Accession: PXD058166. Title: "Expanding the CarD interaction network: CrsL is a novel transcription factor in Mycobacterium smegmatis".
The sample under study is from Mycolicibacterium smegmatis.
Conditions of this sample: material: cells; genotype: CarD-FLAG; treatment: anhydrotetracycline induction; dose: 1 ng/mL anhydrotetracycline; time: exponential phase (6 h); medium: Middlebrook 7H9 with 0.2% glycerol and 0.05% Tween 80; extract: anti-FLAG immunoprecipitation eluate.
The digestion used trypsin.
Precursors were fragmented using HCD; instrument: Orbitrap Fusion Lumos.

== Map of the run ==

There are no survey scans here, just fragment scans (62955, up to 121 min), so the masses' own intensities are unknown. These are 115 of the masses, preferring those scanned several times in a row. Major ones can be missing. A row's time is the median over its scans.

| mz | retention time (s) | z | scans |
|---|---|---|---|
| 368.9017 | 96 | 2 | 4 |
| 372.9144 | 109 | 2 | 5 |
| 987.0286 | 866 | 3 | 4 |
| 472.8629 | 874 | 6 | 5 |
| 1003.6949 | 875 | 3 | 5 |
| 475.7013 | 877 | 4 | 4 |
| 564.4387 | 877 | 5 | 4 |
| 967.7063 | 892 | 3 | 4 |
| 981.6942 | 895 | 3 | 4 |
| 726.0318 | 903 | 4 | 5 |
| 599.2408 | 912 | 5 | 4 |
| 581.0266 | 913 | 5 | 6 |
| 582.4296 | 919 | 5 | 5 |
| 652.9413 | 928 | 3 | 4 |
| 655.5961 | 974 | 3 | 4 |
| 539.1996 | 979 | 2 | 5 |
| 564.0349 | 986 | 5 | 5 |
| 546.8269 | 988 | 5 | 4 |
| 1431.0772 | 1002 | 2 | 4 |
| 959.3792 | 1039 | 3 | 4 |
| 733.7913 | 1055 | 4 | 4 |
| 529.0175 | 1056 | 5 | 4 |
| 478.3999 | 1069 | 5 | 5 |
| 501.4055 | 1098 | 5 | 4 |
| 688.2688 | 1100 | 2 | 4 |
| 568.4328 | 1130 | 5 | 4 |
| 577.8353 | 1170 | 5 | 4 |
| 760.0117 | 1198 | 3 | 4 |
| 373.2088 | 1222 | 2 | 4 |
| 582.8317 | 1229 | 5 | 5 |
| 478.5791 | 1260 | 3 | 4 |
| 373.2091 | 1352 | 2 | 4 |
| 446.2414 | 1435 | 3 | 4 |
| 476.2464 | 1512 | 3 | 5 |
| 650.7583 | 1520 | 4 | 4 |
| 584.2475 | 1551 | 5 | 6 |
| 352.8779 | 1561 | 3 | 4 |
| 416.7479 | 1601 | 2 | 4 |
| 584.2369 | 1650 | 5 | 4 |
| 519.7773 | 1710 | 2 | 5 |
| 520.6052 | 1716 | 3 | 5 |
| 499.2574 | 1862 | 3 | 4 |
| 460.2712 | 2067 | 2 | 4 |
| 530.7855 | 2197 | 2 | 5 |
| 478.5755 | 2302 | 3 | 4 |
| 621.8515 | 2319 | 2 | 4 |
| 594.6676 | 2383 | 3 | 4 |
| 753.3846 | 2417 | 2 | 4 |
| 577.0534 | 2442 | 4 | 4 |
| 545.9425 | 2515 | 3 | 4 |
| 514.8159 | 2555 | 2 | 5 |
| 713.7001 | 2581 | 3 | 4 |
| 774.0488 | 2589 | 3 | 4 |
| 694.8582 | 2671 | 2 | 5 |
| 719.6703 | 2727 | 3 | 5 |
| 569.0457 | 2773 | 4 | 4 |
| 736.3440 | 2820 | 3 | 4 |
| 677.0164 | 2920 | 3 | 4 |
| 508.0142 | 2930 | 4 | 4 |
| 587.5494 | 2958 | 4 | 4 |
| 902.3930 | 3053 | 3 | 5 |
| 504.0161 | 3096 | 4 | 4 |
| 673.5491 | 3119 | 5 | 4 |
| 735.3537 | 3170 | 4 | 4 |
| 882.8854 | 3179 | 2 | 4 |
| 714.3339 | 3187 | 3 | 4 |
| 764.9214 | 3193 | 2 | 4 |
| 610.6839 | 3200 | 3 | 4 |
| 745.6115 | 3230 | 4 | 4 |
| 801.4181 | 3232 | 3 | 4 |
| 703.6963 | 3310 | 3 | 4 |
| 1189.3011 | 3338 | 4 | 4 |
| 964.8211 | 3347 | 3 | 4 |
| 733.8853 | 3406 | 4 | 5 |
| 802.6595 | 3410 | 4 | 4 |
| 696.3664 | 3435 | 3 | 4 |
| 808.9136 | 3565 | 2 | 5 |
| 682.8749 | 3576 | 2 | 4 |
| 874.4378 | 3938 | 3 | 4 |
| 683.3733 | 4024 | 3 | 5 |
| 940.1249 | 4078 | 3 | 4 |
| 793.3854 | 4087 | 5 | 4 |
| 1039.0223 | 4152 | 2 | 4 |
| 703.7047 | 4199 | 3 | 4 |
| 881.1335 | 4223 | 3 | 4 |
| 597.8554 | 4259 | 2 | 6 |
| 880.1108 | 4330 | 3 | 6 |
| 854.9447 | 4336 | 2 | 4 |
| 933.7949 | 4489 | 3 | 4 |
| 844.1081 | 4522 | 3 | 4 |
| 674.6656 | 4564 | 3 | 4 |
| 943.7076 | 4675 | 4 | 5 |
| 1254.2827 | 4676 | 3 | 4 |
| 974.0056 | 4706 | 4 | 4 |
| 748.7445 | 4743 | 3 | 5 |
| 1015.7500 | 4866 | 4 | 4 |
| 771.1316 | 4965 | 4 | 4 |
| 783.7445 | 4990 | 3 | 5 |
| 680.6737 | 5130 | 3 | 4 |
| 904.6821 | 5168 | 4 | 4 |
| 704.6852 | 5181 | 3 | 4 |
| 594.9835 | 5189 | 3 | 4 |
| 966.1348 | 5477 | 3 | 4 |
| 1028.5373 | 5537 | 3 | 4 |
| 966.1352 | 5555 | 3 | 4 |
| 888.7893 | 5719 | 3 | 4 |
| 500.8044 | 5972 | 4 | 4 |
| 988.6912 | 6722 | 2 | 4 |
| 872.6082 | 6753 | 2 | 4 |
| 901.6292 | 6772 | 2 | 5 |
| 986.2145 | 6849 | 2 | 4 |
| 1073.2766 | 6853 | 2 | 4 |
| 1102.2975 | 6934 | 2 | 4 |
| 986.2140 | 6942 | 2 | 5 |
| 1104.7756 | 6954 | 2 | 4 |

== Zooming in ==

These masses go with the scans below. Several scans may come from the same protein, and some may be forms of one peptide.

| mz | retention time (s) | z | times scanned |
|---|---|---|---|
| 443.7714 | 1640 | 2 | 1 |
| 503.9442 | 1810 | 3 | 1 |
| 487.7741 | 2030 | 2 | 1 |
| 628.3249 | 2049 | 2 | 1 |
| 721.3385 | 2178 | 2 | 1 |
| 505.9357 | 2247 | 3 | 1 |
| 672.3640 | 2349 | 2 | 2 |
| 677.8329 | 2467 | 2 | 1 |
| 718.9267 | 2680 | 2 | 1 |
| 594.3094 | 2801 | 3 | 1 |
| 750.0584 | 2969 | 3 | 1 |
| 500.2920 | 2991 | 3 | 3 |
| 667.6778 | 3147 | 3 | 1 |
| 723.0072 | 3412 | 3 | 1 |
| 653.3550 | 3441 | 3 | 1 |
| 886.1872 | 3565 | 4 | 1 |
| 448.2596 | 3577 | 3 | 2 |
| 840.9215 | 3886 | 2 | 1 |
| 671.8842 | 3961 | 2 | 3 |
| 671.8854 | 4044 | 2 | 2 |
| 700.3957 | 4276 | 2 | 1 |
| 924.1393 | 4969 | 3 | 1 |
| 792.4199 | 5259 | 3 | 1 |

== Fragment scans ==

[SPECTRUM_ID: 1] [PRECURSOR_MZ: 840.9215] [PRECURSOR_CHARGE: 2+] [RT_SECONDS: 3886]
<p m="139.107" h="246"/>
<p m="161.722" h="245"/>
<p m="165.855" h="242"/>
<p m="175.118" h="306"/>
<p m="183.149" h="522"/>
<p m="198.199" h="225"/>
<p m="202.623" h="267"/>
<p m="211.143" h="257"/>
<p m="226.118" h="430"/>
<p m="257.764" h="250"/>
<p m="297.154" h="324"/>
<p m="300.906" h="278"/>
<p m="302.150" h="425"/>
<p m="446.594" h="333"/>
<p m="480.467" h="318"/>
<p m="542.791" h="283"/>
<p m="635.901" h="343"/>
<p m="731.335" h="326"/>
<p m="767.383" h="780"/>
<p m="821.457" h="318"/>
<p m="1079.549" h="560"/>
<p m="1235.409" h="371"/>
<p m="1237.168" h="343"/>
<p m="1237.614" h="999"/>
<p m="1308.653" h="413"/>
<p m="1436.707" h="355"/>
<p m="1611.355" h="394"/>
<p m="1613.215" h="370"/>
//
Possible sequences:
* FPGAASAEEYWALLR, probability 0.99
Source protein: Polyketide synthase (pks, Q3L885)
Ion assignments: 175.12 (y1); 821.46 (y6); 1079.55 (y8); 1237.61 (y10); 1308.65 (y11); 1436.71 (y13); 767.38 (y14++); 302.15 (b3); 731.34 (b8); 226.12 (int(PGA)); 297.15 (int(PGAA))

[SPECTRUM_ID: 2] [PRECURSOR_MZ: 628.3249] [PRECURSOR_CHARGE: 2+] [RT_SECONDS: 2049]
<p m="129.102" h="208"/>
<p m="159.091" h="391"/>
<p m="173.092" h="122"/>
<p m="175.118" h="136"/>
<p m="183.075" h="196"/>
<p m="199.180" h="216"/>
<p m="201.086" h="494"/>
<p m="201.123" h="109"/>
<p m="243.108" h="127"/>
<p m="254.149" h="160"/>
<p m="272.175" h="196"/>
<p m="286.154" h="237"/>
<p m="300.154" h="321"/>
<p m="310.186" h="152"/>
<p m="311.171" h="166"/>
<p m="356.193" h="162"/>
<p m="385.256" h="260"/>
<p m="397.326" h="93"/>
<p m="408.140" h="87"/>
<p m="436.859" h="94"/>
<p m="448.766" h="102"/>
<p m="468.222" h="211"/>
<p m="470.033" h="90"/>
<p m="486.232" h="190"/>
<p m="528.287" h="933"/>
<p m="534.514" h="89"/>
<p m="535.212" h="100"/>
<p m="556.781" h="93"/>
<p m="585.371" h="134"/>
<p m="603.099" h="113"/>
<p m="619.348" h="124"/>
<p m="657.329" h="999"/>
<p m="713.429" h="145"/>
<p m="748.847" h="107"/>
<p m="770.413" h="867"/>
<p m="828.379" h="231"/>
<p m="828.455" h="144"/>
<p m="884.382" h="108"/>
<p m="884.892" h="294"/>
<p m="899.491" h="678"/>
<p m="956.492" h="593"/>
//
Possible sequences:
* EAVWIEPQQR, probability 0.99
Source protein: Polyketide synthase (pks, Q3L885)
Ion assignments: 175.12 (y1); 528.29 (y4); 657.33 (y5); 770.41 (y6); 956.49 (y7); 201.09 (b2); 300.15 (b3); 486.23 (b4); 183.08 (b2-H2O); 468.22 (b4-H2O); 173.09 (a2); 286.15 (int(VW)); 159.09 (Imm-W)

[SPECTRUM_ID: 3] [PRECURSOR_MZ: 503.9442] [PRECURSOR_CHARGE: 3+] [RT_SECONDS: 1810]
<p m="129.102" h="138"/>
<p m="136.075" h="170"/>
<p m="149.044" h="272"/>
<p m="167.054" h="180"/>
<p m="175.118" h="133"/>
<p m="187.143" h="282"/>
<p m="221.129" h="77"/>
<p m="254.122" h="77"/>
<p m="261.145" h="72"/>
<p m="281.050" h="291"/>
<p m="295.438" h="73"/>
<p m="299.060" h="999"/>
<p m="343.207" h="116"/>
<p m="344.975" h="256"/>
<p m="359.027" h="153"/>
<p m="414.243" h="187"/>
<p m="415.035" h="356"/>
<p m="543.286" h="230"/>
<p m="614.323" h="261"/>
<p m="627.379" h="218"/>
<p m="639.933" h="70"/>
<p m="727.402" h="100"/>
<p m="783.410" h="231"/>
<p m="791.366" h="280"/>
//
Possible sequences:
* FAHAATLAIAEAPAR, probability 0.90
Source protein: Chromosomal replication initiator protein DnaA (dnaA, A0R7K1)
Ion assignments: 175.12 (y1); 343.21 (y3); 414.24 (y4); 543.29 (y5); 614.32 (y6); 727.40 (y7); 783.41 (b8)

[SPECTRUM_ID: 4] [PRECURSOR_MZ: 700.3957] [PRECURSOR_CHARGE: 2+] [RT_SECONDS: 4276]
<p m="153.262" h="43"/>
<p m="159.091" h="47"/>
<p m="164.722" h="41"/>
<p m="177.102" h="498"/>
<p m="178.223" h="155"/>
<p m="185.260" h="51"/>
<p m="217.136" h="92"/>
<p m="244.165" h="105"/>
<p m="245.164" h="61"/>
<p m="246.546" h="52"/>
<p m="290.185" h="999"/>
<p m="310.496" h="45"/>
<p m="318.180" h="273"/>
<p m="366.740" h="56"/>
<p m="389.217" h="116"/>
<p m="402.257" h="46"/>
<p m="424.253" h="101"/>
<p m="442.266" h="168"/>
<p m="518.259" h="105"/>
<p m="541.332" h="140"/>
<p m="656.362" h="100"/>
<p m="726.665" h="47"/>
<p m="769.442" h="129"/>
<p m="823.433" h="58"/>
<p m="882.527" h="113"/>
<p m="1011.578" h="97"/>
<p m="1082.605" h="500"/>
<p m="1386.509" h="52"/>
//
Possible sequences:
* (+57.02)-FLAELLDVPTPK, probability 0.65
* anything else, probability 0.35
Source protein: UvrABC system protein A (uvrA, A0QYW4), if the peptide is right
Ion assignments: 244.17 (y2); 442.27 (y4); 541.33 (y5); 656.36 (y6); 769.44 (y7); 882.53 (y8); 1011.58 (y9); 1082.61 (y10); 318.18 (b2); 389.22 (b3); 518.26 (b4); 424.25 (y4-H2O); 177.10 (a1); 290.19 (a2)

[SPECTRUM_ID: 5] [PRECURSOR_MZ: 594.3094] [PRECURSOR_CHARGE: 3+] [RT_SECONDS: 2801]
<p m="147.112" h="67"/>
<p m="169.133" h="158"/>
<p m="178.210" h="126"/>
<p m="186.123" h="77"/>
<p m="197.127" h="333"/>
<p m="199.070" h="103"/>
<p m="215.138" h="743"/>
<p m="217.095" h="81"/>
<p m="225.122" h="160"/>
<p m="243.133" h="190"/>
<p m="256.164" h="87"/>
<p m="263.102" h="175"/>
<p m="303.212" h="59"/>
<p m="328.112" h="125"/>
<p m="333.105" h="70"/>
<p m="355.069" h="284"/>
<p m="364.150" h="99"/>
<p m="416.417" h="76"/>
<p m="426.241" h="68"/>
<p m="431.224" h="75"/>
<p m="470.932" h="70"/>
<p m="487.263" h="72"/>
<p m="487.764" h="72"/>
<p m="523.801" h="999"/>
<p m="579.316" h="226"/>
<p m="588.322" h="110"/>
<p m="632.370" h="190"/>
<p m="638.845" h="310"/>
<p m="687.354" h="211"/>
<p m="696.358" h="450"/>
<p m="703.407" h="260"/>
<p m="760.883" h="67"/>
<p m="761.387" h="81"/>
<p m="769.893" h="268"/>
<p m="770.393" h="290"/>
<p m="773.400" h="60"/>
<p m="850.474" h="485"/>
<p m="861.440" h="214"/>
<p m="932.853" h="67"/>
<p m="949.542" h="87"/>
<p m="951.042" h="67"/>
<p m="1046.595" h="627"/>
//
Possible sequences:
* ELFDTEPVFAETVRK, probability 0.99
Source protein: Polyketide synthase (pks, Q3L885)
Ion assignments: 147.11 (y1); 303.21 (y2); 632.37 (y5); 703.41 (y6); 850.47 (y7); 949.54 (y8); 1046.60 (y9); 523.80 (y9++); 588.32 (y10++); 638.85 (y11++); 696.36 (y12++); 769.89 (y13++); 243.13 (b2); 579.32 (y10-H2O++); 687.35 (y12-H2O++); 760.88 (y13-H2O++); 225.12 (b2-H2O); 215.14 (a2); 169.13 (int(PV-CO)); 197.13 (int(PV)); 263.10 (int(FD)); 364.15 (int(FDT)); 761.39 (y13-H2O++ isotope); 770.39 (y13++ isotope)

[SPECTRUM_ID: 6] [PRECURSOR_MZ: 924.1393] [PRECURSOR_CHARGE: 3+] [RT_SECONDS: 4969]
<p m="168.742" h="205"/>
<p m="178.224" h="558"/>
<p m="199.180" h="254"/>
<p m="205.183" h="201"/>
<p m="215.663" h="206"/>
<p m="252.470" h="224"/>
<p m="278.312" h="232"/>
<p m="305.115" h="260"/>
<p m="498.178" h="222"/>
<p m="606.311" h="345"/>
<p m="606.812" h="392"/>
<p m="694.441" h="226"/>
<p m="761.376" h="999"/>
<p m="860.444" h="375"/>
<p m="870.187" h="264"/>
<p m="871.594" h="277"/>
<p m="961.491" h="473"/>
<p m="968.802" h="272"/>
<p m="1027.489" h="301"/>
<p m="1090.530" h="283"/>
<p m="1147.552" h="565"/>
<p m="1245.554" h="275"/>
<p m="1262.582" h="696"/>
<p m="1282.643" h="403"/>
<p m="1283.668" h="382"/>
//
Possible sequences:
* LLEDGQIEELAALIDGETVDEQTLR, probability 0.90
Source protein: Polyketide synthase (pks, Q3L885)
Ion assignments: 761.38 (y6); 860.44 (y7); 961.49 (y8); 1090.53 (y9); 1147.55 (y10); 1262.58 (y11); 1027.49 (b9); 1282.64 (b12); 1245.55 (y11-NH3); 199.18 (a2)

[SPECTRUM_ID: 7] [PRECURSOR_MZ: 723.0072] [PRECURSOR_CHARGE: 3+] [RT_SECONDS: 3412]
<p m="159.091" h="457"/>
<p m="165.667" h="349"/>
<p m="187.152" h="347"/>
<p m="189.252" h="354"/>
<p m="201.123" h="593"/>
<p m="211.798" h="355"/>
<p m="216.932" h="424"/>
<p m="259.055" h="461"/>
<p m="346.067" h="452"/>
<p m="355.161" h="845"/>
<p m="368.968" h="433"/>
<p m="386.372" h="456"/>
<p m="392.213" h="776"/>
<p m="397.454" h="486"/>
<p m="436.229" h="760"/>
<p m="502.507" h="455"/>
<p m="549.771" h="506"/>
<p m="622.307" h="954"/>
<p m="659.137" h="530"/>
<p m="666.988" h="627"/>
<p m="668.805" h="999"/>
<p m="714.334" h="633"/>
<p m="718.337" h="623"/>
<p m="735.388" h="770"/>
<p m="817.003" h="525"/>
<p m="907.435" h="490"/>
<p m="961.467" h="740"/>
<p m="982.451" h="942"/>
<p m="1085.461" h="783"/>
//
Possible sequences:
* VTDTDTVVPEQSC(+57.02)LWGFGR, probability 0.90
Source protein: Polyketide synthase (pks, Q3L885)
Ion assignments: 436.23 (y4); 622.31 (y5); 735.39 (y6); 982.45 (y8); 668.81 (y11++); 718.34 (y12++); 201.12 (b2); 714.33 (b7-H2O); 355.16 (int(PEQ)); 159.09 (Imm-W)

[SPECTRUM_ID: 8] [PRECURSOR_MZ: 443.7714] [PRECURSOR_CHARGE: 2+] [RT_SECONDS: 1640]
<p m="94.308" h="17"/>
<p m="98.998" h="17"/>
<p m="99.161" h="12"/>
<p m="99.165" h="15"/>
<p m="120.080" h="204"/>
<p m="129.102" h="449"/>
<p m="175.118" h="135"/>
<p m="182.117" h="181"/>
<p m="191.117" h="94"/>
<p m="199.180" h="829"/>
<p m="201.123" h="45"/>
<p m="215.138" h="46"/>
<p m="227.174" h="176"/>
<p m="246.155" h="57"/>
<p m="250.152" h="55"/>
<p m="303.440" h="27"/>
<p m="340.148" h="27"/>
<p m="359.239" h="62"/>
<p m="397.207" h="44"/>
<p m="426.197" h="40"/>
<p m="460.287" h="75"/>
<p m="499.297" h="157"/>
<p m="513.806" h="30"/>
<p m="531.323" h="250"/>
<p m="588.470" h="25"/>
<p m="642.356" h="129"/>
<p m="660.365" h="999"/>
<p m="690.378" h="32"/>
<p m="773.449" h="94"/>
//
Possible sequences:
* LIEATLAR, probability 0.99
Source protein: Polyketide synthase (pks, Q3L885)
Ion assignments: 175.12 (y1); 246.16 (y2); 359.24 (y3); 460.29 (y4); 531.32 (y5); 660.37 (y6); 773.45 (y7); 227.17 (b2); 642.36 (y6-H2O); 199.18 (a2); 215.14 (int(TL))

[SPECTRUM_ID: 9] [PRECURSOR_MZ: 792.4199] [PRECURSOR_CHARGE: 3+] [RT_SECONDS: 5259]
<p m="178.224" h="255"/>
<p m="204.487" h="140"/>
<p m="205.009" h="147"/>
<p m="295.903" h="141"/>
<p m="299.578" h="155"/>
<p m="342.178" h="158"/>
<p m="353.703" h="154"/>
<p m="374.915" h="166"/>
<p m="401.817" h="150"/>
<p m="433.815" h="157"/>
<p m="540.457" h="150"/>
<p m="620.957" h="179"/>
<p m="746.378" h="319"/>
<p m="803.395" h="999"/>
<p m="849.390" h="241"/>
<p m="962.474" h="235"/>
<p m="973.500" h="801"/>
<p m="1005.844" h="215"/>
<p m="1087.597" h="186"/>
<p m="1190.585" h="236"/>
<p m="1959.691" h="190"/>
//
Possible sequences:
* LSDAADYLLVEVLGLGEQTNVR, probability 0.90
Source protein: Polyketide synthase (pks, Q3L885)
Ion assignments: 746.38 (y6); 803.40 (y7); 973.50 (y9); 849.39 (b8); 962.47 (b9); 1190.59 (b11)

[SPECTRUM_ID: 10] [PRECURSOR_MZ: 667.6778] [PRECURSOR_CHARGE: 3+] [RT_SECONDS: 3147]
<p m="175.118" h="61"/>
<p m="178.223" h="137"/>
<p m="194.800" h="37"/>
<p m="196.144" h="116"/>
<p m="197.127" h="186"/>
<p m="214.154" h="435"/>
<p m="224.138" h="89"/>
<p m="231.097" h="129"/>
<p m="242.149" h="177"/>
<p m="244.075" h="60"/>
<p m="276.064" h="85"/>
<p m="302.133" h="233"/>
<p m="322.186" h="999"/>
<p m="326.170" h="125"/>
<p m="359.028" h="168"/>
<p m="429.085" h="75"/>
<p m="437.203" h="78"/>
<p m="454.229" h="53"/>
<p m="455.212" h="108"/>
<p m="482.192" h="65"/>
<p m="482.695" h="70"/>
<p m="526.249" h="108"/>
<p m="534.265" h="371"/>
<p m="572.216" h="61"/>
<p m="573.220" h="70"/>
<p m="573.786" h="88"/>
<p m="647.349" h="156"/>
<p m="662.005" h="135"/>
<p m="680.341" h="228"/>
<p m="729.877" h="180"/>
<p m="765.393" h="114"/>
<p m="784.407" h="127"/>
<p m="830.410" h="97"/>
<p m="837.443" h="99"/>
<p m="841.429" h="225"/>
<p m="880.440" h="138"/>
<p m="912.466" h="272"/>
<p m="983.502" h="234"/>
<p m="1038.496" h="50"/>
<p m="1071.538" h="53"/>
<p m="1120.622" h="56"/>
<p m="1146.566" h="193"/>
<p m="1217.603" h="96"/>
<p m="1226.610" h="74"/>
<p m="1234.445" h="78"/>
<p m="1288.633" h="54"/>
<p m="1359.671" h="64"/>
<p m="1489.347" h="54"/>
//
Possible sequences:
* QITEAVAAAYAAGHLPDFR, probability 0.99
Source protein: Polyketide synthase (pks, Q3L885)
Ion assignments: 175.12 (y1); 322.19 (y2); 534.27 (y4); 647.35 (y5); 841.43 (y7); 912.47 (y8); 983.50 (y9); 1146.57 (y10); 573.79 (y10++); 1288.63 (y12); 1359.67 (y13); 680.34 (y13++); 729.88 (y14++); 765.39 (y15++); 880.44 (y17++); 242.15 (b2); 1217.60 (b13); 224.14 (b2-H2O); 326.17 (b3-NH3); 454.23 (b4-H2O); 455.21 (b4-NH3); 526.25 (b5-NH3); 837.44 (b9-H2O); 1071.54 (b11-H2O); 214.15 (a2); 662.01 (p-NH3+++); 231.10 (int(TE)); 302.13 (int(TEA))

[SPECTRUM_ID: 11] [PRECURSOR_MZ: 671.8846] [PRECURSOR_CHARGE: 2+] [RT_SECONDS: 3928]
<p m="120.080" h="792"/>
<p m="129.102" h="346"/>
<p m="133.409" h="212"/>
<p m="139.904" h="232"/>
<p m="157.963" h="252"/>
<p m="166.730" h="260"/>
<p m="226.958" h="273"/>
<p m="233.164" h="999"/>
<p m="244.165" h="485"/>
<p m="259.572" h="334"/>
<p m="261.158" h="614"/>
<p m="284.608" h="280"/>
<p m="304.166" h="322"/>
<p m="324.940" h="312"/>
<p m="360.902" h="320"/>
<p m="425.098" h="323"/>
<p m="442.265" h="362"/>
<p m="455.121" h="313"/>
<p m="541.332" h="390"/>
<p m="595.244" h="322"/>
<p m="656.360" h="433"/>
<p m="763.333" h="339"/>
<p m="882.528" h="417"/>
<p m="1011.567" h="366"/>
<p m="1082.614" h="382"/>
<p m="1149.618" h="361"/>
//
Possible sequences:
* FLAELLDVPTPK, probability 0.99
Source protein: UvrABC system protein A (uvrA, A0QYW4)
Ion assignments: 244.17 (y2); 442.27 (y4); 541.33 (y5); 656.36 (y6); 882.53 (y8); 1011.57 (y9); 1082.61 (y10); 261.16 (b2); 129.10 (y1-H2O); 233.16 (a2); 120.08 (Imm-F)

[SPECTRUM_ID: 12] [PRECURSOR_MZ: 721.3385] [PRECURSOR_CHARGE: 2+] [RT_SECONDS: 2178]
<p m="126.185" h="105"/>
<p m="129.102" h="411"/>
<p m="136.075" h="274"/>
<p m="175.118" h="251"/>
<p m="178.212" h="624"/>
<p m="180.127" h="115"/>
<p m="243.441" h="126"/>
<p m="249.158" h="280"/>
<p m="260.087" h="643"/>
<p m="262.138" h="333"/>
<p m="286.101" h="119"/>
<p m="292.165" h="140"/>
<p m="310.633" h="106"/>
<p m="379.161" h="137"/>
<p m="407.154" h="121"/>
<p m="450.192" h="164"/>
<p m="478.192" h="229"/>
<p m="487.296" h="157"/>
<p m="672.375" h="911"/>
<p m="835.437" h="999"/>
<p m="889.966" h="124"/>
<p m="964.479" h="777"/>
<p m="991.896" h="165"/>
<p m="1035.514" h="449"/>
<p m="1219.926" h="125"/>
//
Possible sequences:
* SGDFAEYGQALQR, probability 0.99
Source protein: UPF0182 protein MSMEG_1959/MSMEI_1915 (MSMEG_1959, A0QTT7)
Ion assignments: 175.12 (y1); 487.30 (y4); 672.38 (y6); 835.44 (y7); 964.48 (y8); 1035.51 (y9); 260.09 (b3); 407.15 (b4); 478.19 (b5); 379.16 (a4); 136.08 (Imm-Y)

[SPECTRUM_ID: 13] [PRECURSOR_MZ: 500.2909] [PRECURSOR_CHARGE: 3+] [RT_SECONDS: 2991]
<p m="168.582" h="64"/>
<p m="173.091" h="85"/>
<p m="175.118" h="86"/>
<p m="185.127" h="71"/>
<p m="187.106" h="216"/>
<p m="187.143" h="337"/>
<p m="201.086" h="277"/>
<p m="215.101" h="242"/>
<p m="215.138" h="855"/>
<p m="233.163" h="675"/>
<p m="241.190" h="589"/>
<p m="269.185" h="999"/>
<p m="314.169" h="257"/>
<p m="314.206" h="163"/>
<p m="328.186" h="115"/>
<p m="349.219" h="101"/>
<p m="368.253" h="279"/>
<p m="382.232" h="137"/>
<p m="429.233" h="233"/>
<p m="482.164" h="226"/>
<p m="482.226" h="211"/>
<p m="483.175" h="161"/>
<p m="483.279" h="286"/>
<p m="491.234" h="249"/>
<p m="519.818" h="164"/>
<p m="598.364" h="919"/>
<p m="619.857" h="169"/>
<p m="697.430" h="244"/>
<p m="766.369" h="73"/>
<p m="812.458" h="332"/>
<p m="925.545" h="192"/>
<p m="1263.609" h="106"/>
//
Against scan 11, this peptide measures about 156.10 Da heavier. Shifted by that mass: scan 11's y4 to 598.36 (y5 here), y5 to 697.43 (y6 here), y6 to 812.46 (y7 here).
Possible sequences:
* FLAELLDVPTPKR, probability 0.99
Source protein: UvrABC system protein A (uvrA, A0QYW4)
Ion assignments: 175.12 (y1); 598.36 (y5); 697.43 (y6); 349.22 (y6++); 812.46 (y7); 925.55 (y8); 519.82 (y9++); 619.86 (y11++); 233.16 (a2); 314.17 (int(LAE)); 328.19 (int(LDV))

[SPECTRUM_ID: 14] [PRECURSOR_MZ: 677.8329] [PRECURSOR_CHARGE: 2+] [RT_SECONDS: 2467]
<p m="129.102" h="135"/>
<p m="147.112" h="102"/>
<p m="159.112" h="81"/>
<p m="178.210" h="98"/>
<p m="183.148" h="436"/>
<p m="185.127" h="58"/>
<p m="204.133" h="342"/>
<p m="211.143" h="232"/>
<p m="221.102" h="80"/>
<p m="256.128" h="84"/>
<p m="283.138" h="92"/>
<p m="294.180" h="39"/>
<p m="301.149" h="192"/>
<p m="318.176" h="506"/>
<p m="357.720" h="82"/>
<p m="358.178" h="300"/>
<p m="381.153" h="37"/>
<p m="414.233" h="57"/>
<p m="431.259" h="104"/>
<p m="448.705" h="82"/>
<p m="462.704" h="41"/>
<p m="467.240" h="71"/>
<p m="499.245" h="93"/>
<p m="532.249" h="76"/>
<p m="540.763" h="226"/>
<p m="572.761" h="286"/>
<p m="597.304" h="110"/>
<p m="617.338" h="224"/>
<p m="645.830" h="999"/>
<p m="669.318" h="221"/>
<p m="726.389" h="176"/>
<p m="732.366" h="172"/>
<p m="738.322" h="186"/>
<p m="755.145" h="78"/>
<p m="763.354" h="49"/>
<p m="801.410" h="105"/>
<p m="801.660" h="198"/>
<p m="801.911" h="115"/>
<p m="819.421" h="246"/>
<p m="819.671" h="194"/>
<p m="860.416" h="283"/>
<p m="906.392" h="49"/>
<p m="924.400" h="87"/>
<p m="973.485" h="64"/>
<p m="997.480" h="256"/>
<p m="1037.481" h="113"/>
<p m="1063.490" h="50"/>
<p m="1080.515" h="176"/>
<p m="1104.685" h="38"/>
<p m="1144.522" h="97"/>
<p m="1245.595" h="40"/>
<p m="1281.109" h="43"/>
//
Possible sequences:
* PIM(+15.99)HQDWLNGK, probability 0.99
Ion assignments: 147.11 (y1); 204.13 (y2); 318.18 (y3); 431.26 (y4); 617.34 (y5); 732.37 (y6); 860.42 (y7); 997.48 (y8); 499.25 (y8++); 1144.52 (y9); 572.76 (y9++); 211.14 (b2); 358.18 (b3); 738.32 (b6); 924.40 (b7); 462.70 (b7++); 1037.48 (b8); 129.10 (y1-H2O); 301.15 (y3-NH3); 414.23 (y4-NH3); 1080.52 (y9-CH4SO); 540.76 (y9-CH4SO++); 294.18 (b3-CH4SO); 906.39 (b7-H2O); 973.49 (b8-CH4SO); 183.15 (a2); 645.83 (p-CH4SO++); 669.32 (p-NH3++); 381.15 (int(HQD))

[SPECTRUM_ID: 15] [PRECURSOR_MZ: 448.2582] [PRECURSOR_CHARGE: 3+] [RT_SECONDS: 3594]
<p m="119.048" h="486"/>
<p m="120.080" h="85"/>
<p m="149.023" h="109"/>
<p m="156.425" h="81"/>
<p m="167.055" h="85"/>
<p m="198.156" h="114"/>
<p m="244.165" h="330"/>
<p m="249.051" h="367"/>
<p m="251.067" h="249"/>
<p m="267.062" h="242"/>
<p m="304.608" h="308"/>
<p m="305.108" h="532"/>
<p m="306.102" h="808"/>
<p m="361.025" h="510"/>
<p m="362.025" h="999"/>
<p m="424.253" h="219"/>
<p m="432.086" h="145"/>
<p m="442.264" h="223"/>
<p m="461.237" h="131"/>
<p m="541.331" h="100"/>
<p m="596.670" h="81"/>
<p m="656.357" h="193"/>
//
Same neutral mass as scan 11, in a different charge state, but 6 min earlier. Recurring here: that scan's y2, y4, y5 and y6.
Possible sequences:
* FLAELLDVPTPK, probability 0.90
Source protein: UvrABC system protein A (uvrA, A0QYW4)
Ion assignments: 244.17 (y2); 442.26 (y4); 541.33 (y5); 656.36 (y6); 461.24 (b4); 424.25 (y4-H2O); 120.08 (Imm-F)

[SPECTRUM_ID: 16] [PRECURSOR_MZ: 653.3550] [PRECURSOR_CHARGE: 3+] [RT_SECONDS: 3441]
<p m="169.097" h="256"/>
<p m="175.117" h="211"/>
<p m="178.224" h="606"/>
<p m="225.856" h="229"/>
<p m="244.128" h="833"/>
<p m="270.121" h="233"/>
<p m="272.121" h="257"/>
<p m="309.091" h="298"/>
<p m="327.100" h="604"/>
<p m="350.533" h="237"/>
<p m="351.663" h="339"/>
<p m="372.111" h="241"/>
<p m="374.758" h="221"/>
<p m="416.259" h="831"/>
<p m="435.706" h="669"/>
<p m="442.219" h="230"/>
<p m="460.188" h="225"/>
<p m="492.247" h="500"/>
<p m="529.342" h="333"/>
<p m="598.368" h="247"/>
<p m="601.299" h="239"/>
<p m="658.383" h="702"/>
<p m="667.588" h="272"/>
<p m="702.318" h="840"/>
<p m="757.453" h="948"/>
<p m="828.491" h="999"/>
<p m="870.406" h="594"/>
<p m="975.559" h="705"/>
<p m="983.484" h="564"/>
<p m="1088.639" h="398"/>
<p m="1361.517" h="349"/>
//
Possible sequences:
* HTTYAQPALFAVELGLAR, probability 0.99
Source protein: Polyketide synthase (pks, Q3L885)
Ion assignments: 175.12 (y1); 416.26 (y4); 529.34 (y5); 658.38 (y6); 757.45 (y7); 828.49 (y8); 975.56 (y9); 1088.64 (y10); 702.32 (b6); 351.66 (b6++); 870.41 (b8); 435.71 (b8++); 983.48 (b9); 492.25 (b9++); 601.30 (b11++); 169.10 (int(PA))

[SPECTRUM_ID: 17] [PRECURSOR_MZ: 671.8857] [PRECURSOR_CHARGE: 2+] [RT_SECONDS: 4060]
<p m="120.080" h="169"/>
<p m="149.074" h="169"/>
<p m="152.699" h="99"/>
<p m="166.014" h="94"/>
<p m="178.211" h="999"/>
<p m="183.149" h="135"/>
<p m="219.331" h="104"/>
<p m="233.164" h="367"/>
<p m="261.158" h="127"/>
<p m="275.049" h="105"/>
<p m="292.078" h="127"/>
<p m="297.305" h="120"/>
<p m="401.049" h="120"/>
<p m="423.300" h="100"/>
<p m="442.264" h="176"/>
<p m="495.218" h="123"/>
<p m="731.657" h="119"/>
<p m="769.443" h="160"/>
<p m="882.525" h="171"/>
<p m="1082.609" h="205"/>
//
Same precursor as scan 11, but 2 min later. Recurring here: that scan's b2, y4, y8 and y10.
Possible sequences:
* FLAELLDVPTPK, probability 0.90
Source protein: UvrABC system protein A (uvrA, A0QYW4)
Ion assignments: 442.26 (y4); 769.44 (y7); 882.53 (y8); 1082.61 (y10); 261.16 (b2); 233.16 (a2); 120.08 (Imm-F)

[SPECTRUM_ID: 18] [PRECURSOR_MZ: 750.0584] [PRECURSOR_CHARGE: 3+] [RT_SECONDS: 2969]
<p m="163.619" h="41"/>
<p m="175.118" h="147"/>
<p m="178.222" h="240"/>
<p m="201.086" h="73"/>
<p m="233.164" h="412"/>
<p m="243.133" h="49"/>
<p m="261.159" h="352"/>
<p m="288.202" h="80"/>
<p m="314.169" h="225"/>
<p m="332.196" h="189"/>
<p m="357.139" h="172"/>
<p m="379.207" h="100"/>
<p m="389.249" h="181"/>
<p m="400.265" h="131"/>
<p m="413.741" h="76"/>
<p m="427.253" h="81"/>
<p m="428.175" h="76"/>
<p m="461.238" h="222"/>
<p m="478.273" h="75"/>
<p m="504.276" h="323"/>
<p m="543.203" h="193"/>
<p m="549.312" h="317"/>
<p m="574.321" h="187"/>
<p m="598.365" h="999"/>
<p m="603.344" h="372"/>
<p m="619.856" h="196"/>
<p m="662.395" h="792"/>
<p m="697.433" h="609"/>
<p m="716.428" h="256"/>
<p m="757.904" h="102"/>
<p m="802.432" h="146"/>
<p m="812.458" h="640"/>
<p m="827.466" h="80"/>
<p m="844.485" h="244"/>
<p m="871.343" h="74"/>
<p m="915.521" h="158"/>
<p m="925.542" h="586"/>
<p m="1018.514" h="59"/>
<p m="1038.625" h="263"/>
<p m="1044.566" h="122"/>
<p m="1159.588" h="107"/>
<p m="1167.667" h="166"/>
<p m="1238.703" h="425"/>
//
Possible sequences:
* HQIVALPGSDADEAQLVDTLR, probability 0.99
Source protein: Polyketide synthase (pks, Q3L885)
Ion assignments: 175.12 (y1); 288.20 (y2); 389.25 (y3); 504.28 (y4); 603.34 (y5); 716.43 (y6); 844.49 (y7); 915.52 (y8); 1044.57 (y9); 1159.59 (y10); 379.21 (b3); 478.27 (b4); 549.31 (b5); 662.40 (b6); 827.47 (y7-NH3); 413.74 (y7-H2O++); 357.14 (int(PGSD)); 428.18 (int(PGSDA)); 543.20 (int(PGSDAD))
Probably co-isolated: FLAELLDVPTPKR (2+, m/z 749.94): 261.16 (b2); 332.20 (b3); 400.27 (y3); 461.24 (b4); 574.32 (b5); 598.37 (y5); 697.43 (y6); 802.43 (b7); 812.46 (y7); 925.54 (y8); 1038.63 (y9); 1167.67 (y10); 1238.70 (y11)

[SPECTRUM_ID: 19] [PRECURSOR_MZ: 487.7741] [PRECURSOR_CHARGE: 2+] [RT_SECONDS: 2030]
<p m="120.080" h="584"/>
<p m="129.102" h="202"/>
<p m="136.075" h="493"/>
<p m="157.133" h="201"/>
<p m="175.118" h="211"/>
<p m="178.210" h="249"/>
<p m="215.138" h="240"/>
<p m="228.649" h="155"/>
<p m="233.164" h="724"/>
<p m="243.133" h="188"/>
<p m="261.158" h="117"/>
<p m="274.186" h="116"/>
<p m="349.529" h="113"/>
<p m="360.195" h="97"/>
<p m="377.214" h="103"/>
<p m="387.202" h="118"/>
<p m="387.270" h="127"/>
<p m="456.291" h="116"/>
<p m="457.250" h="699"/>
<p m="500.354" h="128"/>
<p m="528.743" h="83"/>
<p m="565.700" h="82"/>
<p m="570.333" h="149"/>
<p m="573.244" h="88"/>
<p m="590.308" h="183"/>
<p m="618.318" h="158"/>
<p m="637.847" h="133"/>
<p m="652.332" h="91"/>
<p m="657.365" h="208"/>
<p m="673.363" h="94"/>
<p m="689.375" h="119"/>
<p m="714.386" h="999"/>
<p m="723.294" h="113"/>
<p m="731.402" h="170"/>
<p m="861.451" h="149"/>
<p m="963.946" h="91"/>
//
Possible sequences:
* LFGSLPAGGR, probability 0.99
Source protein: Polyketide synthase (pks, Q3L885)
Ion assignments: 175.12 (y1); 360.20 (y4); 457.25 (y5); 570.33 (y6); 657.37 (y7); 714.39 (y8); 861.45 (y9); 261.16 (b2); 387.20 (b4-H2O); 233.16 (a2); 120.08 (Imm-F)

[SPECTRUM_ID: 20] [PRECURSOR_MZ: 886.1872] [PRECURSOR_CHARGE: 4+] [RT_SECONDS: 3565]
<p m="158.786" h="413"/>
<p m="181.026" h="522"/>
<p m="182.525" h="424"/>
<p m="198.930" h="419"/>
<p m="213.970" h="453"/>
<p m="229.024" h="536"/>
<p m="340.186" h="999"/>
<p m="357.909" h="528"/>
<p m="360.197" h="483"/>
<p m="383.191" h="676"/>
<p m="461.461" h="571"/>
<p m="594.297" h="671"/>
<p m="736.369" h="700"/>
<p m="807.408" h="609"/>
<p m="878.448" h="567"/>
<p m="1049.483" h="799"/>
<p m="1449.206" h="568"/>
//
Possible sequences:
* AGLSGADVDYLEAHGTGTPLGDPIEVQAAAAAYGAGR, probability 0.60
* anything else, probability 0.40
Source protein: Polyketide synthase (pks, Q3L885), if the peptide is right
Ion assignments: 360.20 (y4); 594.30 (y6); 736.37 (y8); 807.41 (y9); 878.45 (y10); 1049.48 (b22++); 340.19 (int(PIE)); 383.19 (int(PLGD))

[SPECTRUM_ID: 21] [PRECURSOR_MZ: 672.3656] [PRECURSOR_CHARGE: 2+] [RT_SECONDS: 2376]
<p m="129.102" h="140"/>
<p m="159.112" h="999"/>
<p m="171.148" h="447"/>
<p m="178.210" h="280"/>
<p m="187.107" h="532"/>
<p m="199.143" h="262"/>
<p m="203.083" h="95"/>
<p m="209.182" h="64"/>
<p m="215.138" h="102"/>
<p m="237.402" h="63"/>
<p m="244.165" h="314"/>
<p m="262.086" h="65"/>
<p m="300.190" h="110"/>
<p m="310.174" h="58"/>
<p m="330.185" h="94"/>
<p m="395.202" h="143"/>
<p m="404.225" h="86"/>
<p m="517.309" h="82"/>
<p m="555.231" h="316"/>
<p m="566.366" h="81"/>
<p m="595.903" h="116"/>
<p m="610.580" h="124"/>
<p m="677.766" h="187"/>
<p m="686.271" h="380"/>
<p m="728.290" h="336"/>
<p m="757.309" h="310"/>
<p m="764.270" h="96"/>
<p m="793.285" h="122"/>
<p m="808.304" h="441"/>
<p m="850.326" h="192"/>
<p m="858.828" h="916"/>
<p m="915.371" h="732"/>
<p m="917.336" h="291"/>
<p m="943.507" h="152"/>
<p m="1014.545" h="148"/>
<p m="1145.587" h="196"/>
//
Possible sequences:
* VVMALENETLPK, probability 0.90
Source protein: Polyketide synthase (pks, Q3L885)
Ion assignments: 244.17 (y2); 943.51 (y8); 1014.55 (y9); 1145.59 (y10); 199.14 (b2); 330.19 (b3); 129.10 (y1-H2O); 171.15 (a2)

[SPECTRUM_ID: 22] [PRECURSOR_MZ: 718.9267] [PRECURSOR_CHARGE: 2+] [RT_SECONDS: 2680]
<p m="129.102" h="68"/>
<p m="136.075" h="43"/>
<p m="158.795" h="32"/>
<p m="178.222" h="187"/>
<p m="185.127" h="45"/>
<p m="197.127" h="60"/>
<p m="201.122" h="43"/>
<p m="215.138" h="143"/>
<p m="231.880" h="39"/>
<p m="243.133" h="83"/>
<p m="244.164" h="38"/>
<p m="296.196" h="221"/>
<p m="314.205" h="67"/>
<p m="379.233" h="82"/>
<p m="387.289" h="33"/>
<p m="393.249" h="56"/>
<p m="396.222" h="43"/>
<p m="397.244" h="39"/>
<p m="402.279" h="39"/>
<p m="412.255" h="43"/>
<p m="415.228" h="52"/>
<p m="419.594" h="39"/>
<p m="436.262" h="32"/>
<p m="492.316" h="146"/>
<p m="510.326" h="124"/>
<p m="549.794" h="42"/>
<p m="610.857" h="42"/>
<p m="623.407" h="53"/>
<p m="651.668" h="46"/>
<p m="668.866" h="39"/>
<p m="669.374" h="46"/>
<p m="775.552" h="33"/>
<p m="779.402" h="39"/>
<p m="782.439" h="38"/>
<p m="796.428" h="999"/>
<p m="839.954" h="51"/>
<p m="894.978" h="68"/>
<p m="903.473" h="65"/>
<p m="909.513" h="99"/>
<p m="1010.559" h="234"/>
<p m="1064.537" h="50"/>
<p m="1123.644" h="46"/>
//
Possible sequences:
* LTVLTIPGQVNGPK, probability 0.99
Source protein: UPF0182 protein MSMEG_1959/MSMEI_1915 (MSMEG_1959, A0QTT7)
Ion assignments: 244.16 (y2); 415.23 (y4); 796.43 (y8); 909.51 (y9); 1010.56 (y10); 1123.64 (y11); 215.14 (b2); 314.21 (b3); 129.10 (y1-H2O); 779.40 (y8-NH3); 197.13 (b2-H2O); 296.20 (b3-H2O); 510.33 (b5-H2O); 623.41 (b6-H2O); 201.12 (int(TV)); 396.22 (int(IPGQ))

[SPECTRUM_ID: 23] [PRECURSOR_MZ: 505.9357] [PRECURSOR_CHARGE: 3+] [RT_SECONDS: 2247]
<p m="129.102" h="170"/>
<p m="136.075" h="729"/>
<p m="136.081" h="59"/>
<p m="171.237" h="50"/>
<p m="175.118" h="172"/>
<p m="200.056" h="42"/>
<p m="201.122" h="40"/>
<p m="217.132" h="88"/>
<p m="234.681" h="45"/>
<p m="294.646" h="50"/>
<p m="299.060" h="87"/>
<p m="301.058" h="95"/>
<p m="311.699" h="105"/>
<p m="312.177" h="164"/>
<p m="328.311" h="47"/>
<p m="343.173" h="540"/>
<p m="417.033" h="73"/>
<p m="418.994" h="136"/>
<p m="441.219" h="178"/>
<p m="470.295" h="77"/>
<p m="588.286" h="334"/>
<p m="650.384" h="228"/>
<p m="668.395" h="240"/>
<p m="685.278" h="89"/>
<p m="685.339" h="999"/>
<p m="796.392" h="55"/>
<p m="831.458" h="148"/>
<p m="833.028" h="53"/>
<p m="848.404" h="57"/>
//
Possible sequences:
* KLDLPTYPFEHR, probability 0.99
Source protein: Polyketide synthase (pks, Q3L885)
Ion assignments: 175.12 (y1); 312.18 (y2); 441.22 (y3); 588.29 (y4); 294.65 (y4++); 685.34 (y5); 343.17 (y5++); 848.40 (y6); 470.30 (b4); 668.40 (b6); 831.46 (b7); 650.38 (b6-H2O); 136.08 (Imm-Y)

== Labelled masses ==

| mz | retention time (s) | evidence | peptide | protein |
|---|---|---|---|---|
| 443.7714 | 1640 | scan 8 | LIEATLAR | pks |
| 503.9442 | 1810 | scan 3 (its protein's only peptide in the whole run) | FAHAATLAIAEAPAR | dnaA (rests on one peptide) |
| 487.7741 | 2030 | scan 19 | LFGSLPAGGR | pks |
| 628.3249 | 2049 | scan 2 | EAVWIEPQQR | pks |
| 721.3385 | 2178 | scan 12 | SGDFAEYGQALQR | MSMEG_1959 |
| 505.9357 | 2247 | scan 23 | KLDLPTYPFEHR | pks |
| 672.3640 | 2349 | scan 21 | VVMALENETLPK | pks |
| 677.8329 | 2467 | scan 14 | PIM(+15.99)HQDWLNGK | - |
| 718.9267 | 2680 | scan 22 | LTVLTIPGQVNGPK | MSMEG_1959 |
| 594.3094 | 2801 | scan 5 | ELFDTEPVFAETVRK | pks |
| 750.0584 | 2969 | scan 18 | HQIVALPGSDADEAQLVDTLR | pks |
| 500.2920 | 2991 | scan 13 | FLAELLDVPTPKR | uvrA |
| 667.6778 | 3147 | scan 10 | QITEAVAAAYAAGHLPDFR | pks |
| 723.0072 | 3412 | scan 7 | VTDTDTVVPEQSC(+57.02)LWGFGR | pks |
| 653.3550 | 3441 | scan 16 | HTTYAQPALFAVELGLAR | pks |
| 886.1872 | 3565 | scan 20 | AGLSGADVDYLEAHGTGTPLGDPIEVQAAAAAYGAGR (uncertain) | pks, if the peptide is right |
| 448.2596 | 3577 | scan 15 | FLAELLDVPTPK | uvrA |
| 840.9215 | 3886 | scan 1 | FPGAASAEEYWALLR | pks |
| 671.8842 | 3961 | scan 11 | FLAELLDVPTPK | uvrA |
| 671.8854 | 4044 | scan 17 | FLAELLDVPTPK | uvrA |
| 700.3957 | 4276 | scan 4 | (+57.02)-FLAELLDVPTPK (uncertain) | uvrA, if the peptide is right |
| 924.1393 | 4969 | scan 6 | LLEDGQIEELAALIDGETVDEQTLR | pks |
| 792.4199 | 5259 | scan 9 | LSDAADYLLVEVLGLGEQTNVR | pks |

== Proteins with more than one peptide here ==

- Scans 1, 2, 5, 6, 7, 8, 9, 10, 16, 18, 19, 21 and 23: 13 peptides of Polyketide synthase (pks, Q3L885). These scans cover residues 23-37, 372-383, 560-574, 607-624, 668-677, 852-870, 879-890, 922-946, 1013-1033, 1095-1113, 1528-1549, 1640-1649 and 1845-1852 of its 3652 residues. Scan 20 may belong here too.
- Scans 11, 13, 15 and 17: 2 peptides of UvrABC system protein A (uvrA, A0QYW4). These scans cover residues 945-957 of its 964 residues. Scan 4 may belong here too.
- Scans 12 and 22: 2 peptides of UPF0182 protein MSMEG_1959/MSMEI_1915 (MSMEG_1959, A0QTT7). These scans cover residues 793-806 and 979-991 of its 1003 residues.